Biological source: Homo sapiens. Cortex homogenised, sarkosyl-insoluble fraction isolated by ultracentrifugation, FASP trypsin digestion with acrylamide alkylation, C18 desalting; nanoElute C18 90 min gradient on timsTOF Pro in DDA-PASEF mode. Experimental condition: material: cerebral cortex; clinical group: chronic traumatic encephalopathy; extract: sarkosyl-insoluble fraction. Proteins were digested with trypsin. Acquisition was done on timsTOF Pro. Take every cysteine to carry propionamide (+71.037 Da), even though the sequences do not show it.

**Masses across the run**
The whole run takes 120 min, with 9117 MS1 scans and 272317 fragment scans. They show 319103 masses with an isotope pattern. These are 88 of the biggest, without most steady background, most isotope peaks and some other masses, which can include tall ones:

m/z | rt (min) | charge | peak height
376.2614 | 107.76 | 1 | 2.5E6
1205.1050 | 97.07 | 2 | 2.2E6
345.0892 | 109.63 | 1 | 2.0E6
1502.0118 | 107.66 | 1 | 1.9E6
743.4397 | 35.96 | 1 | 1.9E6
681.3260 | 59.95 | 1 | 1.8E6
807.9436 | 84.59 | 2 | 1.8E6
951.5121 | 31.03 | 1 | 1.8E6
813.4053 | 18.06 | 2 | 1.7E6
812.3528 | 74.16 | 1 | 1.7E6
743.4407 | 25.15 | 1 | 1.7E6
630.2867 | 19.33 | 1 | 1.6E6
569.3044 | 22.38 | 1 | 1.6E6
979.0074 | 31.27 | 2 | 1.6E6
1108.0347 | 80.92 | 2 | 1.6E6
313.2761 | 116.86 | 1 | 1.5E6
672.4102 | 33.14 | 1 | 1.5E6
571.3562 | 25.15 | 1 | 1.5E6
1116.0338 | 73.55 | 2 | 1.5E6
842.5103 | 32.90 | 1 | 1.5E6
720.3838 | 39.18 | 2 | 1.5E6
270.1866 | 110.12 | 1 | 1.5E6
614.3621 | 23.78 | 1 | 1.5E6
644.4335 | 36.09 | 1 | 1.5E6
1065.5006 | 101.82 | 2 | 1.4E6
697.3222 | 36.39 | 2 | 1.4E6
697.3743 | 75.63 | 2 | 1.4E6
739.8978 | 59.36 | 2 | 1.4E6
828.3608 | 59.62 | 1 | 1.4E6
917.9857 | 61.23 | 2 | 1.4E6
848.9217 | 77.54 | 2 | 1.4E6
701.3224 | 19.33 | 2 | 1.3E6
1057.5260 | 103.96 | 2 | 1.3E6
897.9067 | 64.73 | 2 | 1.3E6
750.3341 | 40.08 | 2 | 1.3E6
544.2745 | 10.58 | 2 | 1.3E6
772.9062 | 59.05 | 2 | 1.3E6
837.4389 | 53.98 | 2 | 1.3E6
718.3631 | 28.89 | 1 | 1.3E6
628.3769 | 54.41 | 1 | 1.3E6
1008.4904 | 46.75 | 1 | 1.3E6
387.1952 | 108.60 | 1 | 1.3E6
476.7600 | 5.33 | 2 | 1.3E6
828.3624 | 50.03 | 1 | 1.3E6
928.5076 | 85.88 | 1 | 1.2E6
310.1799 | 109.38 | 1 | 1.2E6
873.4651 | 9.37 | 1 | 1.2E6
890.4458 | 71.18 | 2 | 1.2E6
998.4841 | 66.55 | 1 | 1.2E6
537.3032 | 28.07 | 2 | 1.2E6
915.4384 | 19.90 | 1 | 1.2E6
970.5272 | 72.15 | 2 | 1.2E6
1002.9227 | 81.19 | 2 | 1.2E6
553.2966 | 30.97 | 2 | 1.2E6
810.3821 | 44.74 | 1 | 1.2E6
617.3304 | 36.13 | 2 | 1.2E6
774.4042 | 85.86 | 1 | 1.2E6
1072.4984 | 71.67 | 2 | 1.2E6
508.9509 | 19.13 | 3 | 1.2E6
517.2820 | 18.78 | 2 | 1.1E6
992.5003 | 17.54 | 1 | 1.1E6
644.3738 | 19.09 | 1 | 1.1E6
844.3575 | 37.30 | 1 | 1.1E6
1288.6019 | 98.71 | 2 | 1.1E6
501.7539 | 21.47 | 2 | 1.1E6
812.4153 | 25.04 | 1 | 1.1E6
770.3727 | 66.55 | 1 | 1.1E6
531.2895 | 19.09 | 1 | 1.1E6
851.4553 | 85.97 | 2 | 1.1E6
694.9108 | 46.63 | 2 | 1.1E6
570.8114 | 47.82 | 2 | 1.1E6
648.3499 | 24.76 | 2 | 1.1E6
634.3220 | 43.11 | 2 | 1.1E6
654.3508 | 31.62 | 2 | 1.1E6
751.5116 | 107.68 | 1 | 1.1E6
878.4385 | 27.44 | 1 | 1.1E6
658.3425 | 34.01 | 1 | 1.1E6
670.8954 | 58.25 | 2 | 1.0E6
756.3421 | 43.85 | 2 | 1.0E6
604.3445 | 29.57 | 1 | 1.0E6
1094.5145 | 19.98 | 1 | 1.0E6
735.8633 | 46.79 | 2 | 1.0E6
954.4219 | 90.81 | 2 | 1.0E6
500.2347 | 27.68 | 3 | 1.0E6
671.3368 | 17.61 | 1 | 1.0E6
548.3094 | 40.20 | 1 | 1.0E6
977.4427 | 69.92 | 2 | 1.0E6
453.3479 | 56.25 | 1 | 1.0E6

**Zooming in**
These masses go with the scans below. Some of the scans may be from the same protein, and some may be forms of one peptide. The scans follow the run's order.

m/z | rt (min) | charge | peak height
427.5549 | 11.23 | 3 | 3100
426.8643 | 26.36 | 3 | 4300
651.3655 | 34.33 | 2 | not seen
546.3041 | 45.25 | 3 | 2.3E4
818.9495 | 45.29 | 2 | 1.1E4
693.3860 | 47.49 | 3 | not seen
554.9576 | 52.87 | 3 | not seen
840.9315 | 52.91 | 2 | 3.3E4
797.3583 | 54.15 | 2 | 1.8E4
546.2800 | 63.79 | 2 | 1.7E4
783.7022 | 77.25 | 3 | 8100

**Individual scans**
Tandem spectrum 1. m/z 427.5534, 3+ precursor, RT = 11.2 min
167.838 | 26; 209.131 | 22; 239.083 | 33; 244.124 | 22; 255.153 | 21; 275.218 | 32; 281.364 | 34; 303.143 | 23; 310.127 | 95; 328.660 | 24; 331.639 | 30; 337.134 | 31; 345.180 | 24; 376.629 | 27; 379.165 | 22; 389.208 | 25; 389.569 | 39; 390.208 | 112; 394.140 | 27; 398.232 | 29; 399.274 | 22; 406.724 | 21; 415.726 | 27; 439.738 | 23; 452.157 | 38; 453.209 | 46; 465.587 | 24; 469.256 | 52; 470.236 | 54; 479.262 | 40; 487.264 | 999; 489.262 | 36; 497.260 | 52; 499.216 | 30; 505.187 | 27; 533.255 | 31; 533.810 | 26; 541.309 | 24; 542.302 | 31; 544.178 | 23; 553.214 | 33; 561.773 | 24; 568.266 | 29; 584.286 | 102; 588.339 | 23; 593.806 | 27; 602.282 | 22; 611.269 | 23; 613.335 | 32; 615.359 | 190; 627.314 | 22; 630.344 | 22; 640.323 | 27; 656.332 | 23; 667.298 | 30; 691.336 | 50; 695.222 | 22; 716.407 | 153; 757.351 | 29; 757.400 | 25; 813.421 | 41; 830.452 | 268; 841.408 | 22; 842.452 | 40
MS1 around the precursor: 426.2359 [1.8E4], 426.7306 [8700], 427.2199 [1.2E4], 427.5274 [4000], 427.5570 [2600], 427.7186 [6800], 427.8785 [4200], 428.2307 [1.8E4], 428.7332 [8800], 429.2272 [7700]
Ion assignments: 379.165 = internal-YNT, 390.208 = y4, 406.724 = y8-H2O²⁺, 415.726 = y8²⁺, 469.256 = y5-H2O, 470.236 = y5-NH3, 487.264 = y5, 497.260 = y9²⁺, 584.286 = y10²⁺, 615.359 = y6, 716.407 = y7, 813.421 = y8-NH3, 830.452 = y8
Candidates:
1. ICYNTKPGASR	high, 99%

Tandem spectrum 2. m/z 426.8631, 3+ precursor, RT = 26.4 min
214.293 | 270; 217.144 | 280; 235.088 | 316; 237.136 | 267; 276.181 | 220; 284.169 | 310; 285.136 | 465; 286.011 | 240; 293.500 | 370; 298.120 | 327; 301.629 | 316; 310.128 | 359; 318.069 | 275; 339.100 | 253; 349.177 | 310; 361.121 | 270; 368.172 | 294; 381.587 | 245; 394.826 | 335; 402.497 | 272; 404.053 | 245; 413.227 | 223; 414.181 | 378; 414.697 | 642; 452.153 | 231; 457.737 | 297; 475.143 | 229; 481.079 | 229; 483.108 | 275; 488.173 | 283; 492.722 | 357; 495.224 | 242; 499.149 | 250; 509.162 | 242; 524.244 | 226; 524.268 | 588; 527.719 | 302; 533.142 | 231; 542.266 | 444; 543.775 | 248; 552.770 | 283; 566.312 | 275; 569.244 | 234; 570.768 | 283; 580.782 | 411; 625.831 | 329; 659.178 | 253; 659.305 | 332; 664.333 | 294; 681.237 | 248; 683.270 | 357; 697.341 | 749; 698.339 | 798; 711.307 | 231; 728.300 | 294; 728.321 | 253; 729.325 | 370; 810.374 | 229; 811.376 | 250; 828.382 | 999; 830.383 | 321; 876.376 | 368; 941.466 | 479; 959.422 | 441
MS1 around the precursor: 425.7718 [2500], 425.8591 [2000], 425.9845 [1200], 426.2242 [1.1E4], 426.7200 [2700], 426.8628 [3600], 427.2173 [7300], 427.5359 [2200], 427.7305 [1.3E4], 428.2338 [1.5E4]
Ion assignments: 284.169 = y2, 310.128 = a2, 349.177 = y5²⁺, 413.227 = y3-H2O, 414.181 = internal-HEF, 414.697 = y6²⁺, 542.266 = y4-H2O, 552.770 = y8²⁺, 697.341 = y5, 810.374 = y6-H2O, 828.382 = y6, 941.466 = y7
Candidates:
1. CYLMHEFHK	high, 98%

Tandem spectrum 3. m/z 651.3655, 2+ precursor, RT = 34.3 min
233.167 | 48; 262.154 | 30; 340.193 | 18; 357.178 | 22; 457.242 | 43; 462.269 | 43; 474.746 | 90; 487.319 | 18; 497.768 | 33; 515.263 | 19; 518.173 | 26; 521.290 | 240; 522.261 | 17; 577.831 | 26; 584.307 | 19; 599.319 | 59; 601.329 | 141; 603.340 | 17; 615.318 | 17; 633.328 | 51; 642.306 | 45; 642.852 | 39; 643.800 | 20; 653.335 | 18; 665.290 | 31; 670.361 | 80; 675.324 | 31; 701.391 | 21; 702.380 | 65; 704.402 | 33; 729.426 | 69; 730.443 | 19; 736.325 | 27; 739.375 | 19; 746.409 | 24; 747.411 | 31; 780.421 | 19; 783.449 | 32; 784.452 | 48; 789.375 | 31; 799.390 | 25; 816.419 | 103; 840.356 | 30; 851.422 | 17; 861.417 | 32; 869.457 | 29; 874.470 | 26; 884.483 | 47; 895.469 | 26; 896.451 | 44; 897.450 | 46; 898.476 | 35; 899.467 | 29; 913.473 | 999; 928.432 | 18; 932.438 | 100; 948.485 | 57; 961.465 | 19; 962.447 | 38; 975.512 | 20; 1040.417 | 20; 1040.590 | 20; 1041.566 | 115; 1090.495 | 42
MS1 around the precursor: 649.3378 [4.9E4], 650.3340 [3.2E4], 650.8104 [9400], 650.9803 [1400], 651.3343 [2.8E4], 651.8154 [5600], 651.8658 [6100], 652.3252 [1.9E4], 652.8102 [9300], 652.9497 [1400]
Ion assignments: 233.167 = a2, 262.154 = y2, 457.242 = y8²⁺, 521.290 = y9²⁺, 577.831 = y10²⁺, 584.307 = y5-NH3, 601.329 = y5, 642.852 = precursor-NH3²⁺, 701.391 = b6, 702.380 = y6, 799.390 = y7-NH3, 816.419 = y7, 895.469 = y8-H2O, 896.451 = y8-NH3, 897.450 = y8-NH3 iso1, 913.473 = y8, 1040.590 = b9, 1041.566 = y9
Candidates:
1. FLKPNTPLESR	high, 99%

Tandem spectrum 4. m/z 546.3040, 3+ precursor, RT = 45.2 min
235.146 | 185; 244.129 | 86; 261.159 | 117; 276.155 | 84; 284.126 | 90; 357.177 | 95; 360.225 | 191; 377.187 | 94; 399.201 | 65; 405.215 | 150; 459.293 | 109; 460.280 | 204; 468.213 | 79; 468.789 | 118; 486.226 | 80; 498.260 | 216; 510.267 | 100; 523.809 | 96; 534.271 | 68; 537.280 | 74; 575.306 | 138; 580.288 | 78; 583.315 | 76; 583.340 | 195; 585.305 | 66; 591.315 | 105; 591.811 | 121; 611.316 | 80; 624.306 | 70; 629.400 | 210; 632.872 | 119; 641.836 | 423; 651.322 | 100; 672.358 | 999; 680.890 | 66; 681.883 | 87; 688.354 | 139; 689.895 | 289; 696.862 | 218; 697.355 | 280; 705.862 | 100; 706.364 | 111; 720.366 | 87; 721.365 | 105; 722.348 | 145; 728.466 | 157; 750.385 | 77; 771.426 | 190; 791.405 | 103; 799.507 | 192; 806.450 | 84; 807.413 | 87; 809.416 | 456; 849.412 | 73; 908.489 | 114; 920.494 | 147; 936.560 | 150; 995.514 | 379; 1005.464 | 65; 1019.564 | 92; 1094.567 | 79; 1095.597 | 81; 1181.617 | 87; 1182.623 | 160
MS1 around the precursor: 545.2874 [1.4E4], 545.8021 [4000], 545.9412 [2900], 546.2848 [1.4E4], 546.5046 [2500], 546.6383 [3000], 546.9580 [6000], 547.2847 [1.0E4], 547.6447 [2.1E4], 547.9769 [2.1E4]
Ion assignments: 276.155 = y2, 284.126 = internal-PDA, 405.215 = y7²⁺, 460.280 = y4, 498.260 = y9²⁺, 575.306 = y5, 591.315 = y11²⁺, 641.836 = y12²⁺, 672.358 = y6, 696.862 = y13-H2O²⁺, 697.355 = y13-NH3²⁺, 705.862 = y13²⁺, 706.364 = y13²⁺ iso1, 791.405 = y7-H2O, 809.416 = y7, 908.489 = y8, 995.514 = y9, 1094.567 = y10, 1181.617 = y11
Candidates:
1. LLQTSVSVHPDAIEK	high, 99%

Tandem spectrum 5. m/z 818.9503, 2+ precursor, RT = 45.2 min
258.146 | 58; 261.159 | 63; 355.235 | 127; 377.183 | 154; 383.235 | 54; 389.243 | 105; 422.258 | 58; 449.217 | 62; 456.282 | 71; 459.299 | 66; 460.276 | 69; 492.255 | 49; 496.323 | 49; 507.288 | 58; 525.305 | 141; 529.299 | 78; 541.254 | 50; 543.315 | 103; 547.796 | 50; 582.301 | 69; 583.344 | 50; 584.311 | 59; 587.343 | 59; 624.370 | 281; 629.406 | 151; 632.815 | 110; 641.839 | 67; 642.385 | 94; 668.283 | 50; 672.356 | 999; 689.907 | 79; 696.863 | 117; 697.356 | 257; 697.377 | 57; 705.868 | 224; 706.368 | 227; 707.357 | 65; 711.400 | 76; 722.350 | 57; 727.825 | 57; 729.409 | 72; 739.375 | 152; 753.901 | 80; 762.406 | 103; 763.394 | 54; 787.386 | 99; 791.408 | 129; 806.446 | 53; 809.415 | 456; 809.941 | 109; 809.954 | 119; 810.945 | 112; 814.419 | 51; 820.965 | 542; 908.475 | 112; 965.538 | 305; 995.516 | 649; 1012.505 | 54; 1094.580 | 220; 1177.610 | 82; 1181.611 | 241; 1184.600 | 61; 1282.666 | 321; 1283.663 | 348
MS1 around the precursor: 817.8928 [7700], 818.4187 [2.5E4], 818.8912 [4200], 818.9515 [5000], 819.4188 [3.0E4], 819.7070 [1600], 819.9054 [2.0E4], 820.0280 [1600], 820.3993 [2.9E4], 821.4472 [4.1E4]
Same neutral mass as scan 4, at another charge and at about the same time. Shared peaks include scan 4's y6, y7, y8, y9, y10, y11, y12²⁺ and y13²⁺.
Ion assignments: 258.146 = y2-H2O, 355.235 = b3, 389.243 = y3, 449.217 = internal-VHPD, 456.282 = b4, 460.276 = y4, 525.305 = b5-H2O, 543.315 = b5, 547.796 = y10²⁺, 582.301 = y11-H2O²⁺, 624.370 = b6-H2O, 641.839 = y12²⁺, 642.385 = b6, 672.356 = y6, 696.863 = y13-H2O²⁺, 697.356 = y13-NH3²⁺, 705.868 = y13²⁺, 706.368 = y13²⁺ iso1, 711.400 = b7-H2O, 729.409 = b7, 753.901 = y14-NH3²⁺, 762.406 = y14²⁺, 791.408 = y7-H2O, 809.415 = y7, 809.941 = precursor-H2O²⁺, 908.475 = y8, 965.538 = b9, 995.516 = y9, 1094.580 = y10, 1177.610 = b11, 1181.611 = y11, 1282.666 = y12, 1283.663 = y12 iso1
Candidates:
1. LLQTSVSVHPDAIEK	high, 99%

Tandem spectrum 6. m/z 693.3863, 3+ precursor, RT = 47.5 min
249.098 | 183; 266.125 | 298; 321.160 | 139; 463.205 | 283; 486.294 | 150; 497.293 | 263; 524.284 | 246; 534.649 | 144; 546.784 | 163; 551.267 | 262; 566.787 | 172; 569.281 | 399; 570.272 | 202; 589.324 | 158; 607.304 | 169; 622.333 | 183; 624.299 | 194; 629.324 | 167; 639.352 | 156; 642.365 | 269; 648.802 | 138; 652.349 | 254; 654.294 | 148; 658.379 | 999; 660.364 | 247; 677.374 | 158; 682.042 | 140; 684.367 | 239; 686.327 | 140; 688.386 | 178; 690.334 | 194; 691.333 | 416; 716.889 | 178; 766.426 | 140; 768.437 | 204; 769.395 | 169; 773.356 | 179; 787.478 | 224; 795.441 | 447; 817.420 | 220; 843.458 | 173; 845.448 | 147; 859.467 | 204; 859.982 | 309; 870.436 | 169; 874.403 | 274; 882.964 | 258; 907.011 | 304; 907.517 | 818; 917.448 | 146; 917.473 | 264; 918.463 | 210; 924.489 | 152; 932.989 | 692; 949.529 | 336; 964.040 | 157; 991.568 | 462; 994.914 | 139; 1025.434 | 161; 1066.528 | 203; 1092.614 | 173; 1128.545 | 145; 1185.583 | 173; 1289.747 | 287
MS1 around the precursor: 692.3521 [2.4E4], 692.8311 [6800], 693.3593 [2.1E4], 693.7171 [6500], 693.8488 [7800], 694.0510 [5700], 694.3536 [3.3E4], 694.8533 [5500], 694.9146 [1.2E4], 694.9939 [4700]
Ion assignments: 249.098 = b2-NH3, 266.125 = b2, 658.379 = y6, 690.334 = b7, 907.011 = y17²⁺, 917.448 = b9, 949.529 = y8, 1289.747 = y11
Candidates:
1. HQPGGGK(+27.99)VQIVYKPVDLSK	very low, 35%

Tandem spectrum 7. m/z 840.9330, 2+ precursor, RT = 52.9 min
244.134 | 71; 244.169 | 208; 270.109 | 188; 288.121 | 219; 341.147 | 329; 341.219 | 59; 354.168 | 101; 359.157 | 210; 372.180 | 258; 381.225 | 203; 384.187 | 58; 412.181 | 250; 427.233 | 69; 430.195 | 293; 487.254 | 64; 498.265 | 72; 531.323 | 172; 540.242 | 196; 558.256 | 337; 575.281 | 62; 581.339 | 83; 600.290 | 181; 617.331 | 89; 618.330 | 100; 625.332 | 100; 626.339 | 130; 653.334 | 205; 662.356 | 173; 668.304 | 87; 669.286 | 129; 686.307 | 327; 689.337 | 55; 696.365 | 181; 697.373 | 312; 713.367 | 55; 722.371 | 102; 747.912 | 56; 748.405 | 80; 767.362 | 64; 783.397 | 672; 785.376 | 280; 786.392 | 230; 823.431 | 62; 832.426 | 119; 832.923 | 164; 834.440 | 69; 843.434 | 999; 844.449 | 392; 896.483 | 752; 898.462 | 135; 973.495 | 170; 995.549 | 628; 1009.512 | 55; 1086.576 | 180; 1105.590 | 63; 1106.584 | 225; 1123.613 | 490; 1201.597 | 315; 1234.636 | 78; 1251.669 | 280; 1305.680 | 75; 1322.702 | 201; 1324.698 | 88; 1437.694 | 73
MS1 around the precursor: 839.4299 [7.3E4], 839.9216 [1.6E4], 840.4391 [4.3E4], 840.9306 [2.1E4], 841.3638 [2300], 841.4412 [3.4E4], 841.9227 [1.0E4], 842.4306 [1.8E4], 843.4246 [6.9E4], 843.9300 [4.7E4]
Ion assignments: 244.169 = y2, 270.109 = b3-H2O, 288.121 = b3, 341.147 = b4-H2O, 341.219 = internal-QVL, 359.157 = b4, 381.225 = y3, 412.181 = b5-H2O, 427.233 = internal-AQQV, 430.195 = b5, 540.242 = b6-H2O, 558.256 = b6, 581.339 = y5, 617.331 = y11-H2O²⁺, 626.339 = y11²⁺, 653.334 = y12-NH3²⁺, 668.304 = b7-H2O, 669.286 = b7-NH3, 686.307 = b7, 696.365 = y6, 697.373 = y13²⁺, 767.362 = b8-H2O, 783.397 = y7, 785.376 = b8, 832.426 = precursor-NH3²⁺, 832.923 = precursor-NH3²⁺ iso1, 896.483 = y8, 898.462 = b9, 995.549 = y9, 1105.590 = y10-H2O, 1106.584 = y10-NH3, 1123.613 = y10, 1234.636 = y11-NH3, 1251.669 = y11, 1305.680 = y12-NH3, 1322.702 = y12, 1437.694 = b14
Candidates:
1. DATAAQQVLSDSLHPK	high, 99%

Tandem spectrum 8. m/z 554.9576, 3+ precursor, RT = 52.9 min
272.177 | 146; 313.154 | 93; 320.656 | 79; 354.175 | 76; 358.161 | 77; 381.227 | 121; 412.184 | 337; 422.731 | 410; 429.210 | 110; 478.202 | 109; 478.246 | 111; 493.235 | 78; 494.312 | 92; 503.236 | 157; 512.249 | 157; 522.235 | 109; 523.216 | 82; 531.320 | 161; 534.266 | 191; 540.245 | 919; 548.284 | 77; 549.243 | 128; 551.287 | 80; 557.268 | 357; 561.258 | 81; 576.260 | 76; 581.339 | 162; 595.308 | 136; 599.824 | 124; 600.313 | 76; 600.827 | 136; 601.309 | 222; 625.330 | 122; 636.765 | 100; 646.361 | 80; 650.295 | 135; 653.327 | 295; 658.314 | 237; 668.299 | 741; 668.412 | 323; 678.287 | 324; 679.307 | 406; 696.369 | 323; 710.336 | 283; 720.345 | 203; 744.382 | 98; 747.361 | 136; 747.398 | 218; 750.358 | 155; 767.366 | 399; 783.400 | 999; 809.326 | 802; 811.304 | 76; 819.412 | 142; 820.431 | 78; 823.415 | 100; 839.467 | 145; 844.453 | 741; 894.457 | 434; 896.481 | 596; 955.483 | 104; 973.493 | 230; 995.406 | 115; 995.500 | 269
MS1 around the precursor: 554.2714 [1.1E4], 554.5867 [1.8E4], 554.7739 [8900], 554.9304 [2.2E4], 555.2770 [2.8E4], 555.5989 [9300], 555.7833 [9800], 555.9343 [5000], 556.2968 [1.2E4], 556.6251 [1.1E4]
Relative to scan 7, this peptide measures about 18.00 Da lighter. Shared peaks include scan 7's y3, y5, y6, y7 and y8. Moved by the same mass: that scan's b5 to 412.184, b6 to 540.245, b7 to 668.299, b8 to 767.366.
Ion assignments: 354.175 = internal-T(-18.01)AAQ, 381.227 = y3, 412.184 = b5, 494.312 = y4, 512.249 = a6, 522.235 = b6-H2O, 523.216 = b6-NH3, 540.245 = b6, 581.339 = y5, 650.295 = b7-H2O, 668.299 = b7, 696.369 = y6, 710.336 = b14²⁺, 750.358 = b15-NH3²⁺, 767.366 = b8, 783.400 = y7, 896.481 = y8
Candidates:
1. DAT(-18.01)AAQQVLSDSLHPK	low, 55%
2. D(-18.01)ATAAQQVLSDSLHPK	very low, 35%

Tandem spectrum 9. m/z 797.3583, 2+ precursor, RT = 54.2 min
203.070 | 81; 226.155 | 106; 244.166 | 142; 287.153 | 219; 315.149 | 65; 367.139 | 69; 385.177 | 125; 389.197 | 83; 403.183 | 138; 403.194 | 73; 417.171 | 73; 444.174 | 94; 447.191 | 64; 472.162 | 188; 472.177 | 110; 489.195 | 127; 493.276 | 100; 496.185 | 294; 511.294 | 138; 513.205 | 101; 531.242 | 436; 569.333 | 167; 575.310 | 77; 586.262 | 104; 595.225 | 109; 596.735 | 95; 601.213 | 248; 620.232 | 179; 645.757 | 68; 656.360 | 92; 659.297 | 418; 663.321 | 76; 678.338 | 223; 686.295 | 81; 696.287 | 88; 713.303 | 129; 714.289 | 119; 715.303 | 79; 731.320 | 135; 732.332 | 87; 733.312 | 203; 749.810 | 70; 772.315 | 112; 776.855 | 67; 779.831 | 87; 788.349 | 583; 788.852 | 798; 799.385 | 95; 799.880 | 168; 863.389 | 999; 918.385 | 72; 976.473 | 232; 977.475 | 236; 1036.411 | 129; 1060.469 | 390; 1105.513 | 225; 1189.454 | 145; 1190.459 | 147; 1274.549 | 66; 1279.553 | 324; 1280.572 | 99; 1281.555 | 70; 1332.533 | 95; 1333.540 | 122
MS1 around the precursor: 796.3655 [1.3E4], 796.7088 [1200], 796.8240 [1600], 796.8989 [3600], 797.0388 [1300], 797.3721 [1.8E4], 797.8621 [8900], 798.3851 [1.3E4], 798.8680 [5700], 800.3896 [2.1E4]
Ion assignments: 226.155 = y2-H2O, 244.166 = y2, 287.153 = a2, 315.149 = b2, 472.162 = b3-NH3, 489.195 = b3, 531.242 = y5, 601.213 = b4-NH3, 659.297 = y6, 713.303 = b5-H2O, 714.289 = b5-NH3, 731.320 = b5, 733.312 = y12²⁺, 788.349 = b6, 788.852 = precursor-NH3²⁺, 863.389 = y8, 918.385 = b7-NH3, 976.473 = y9, 977.475 = y9 iso1, 1105.513 = y10, 1279.553 = y11, 1332.533 = b11-H2O, 1333.540 = b11-NH3
Candidates:
1. QWCEIGFQGDDPK	high, 99%

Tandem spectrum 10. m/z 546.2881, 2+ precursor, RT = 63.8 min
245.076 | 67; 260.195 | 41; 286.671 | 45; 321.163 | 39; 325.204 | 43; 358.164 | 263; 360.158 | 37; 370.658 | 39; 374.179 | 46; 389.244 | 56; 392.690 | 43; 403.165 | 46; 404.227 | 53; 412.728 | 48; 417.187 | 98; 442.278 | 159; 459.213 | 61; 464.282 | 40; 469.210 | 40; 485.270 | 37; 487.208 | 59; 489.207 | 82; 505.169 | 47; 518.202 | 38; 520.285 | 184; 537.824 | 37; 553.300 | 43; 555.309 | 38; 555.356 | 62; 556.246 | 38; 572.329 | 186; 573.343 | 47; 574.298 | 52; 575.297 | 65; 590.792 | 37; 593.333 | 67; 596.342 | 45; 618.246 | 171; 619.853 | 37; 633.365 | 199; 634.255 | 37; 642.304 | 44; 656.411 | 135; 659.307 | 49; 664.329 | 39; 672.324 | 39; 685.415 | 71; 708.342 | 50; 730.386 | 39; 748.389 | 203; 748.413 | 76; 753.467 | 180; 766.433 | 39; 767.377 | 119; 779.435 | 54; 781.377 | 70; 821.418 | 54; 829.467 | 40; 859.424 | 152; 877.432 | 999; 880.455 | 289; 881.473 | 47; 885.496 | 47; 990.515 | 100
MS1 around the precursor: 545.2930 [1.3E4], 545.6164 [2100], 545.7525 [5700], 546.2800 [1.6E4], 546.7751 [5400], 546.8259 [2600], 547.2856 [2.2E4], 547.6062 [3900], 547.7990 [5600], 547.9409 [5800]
Ion assignments: 260.195 = y2, 360.158 = internal-DIM, 389.244 = y3, 459.213 = b4, 520.285 = y4, 633.365 = y5, 730.386 = y6-H2O, 748.389 = y6, 859.424 = y7-H2O, 877.432 = y7, 990.515 = y8
Candidates:
1. TIEDIMELK	high, 99%

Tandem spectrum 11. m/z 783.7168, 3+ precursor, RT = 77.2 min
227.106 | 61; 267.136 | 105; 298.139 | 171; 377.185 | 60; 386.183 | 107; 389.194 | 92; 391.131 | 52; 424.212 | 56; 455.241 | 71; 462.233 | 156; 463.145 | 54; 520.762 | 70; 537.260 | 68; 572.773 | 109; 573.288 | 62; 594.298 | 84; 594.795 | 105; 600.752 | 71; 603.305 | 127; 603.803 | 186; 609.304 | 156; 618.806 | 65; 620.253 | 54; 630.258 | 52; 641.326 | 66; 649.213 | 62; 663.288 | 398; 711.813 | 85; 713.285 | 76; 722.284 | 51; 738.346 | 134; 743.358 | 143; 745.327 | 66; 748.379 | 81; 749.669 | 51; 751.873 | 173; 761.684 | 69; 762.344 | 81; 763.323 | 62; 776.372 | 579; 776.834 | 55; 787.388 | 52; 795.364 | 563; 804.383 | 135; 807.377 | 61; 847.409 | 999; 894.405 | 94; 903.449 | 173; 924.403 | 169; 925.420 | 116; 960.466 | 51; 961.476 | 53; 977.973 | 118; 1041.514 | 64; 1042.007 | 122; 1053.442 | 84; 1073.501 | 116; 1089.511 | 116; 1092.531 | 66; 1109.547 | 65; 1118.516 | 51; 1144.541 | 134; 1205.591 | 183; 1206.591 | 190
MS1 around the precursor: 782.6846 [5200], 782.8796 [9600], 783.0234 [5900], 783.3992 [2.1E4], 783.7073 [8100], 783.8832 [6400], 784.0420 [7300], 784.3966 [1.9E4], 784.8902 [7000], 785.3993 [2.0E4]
Ion assignments: 267.136 = y2, 298.139 = internal-APE, 377.185 = y3-H2O, 386.183 = b3, 424.212 = b7²⁺, 462.233 = internal-YNIA, 537.260 = b9²⁺, 572.773 = b10²⁺, 594.298 = y10-H2O²⁺, 594.795 = y10-NH3²⁺, 603.305 = y10²⁺, 603.803 = y10²⁺ iso1, 663.288 = b5, 743.358 = y13-NH3²⁺, 748.379 = a6, 751.873 = y13²⁺, 776.372 = b6, 787.388 = y14²⁺, 807.377 = y6, 847.409 = b7, 894.405 = y7, 977.973 = b17²⁺, 1042.007 = b18²⁺, 1073.501 = b9, 1092.531 = b19²⁺, 1144.541 = b10, 1205.591 = y10, 1206.591 = y10 iso1
Candidates:
1. THFYNIAPEAPTLSHFQQTF	high, 99%

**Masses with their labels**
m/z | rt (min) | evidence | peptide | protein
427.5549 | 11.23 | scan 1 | ICYNTKPGASR | ELMOD1
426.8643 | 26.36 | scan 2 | CYLMHEFHK | ELMOD1
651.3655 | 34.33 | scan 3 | FLKPNTPLESR | ELMOD1
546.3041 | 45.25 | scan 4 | LLQTSVSVHPDAIEK | ELMOD1
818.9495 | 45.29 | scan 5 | LLQTSVSVHPDAIEK | ELMOD1
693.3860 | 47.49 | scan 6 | HQPGGGK(+27.99)VQIVYKPVDLSK (only a guess) | a variant or close relative of MAPT, if the peptide is right
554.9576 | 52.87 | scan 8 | DAT(-18.01)AAQQVLSDSLHPK (site uncertain) | ELMOD1
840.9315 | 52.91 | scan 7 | DATAAQQVLSDSLHPK | ELMOD1
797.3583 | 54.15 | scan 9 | QWCEIGFQGDDPK | ELMOD1
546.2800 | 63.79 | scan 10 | TIEDIMELK | ELMOD1
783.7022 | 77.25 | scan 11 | THFYNIAPEAPTLSHFQQTF | ELMOD1

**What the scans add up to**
- Scans 1, 2, 3, 4, 5, 7, 8, 9, 10 and 11: 8 peptides of ELMO domain-containing protein 1 (ELMOD1, Q8N336). These scans cover residues 40-50, 65-88, 144-154, 158-170, 191-206 and 258-286 of its 334 residues.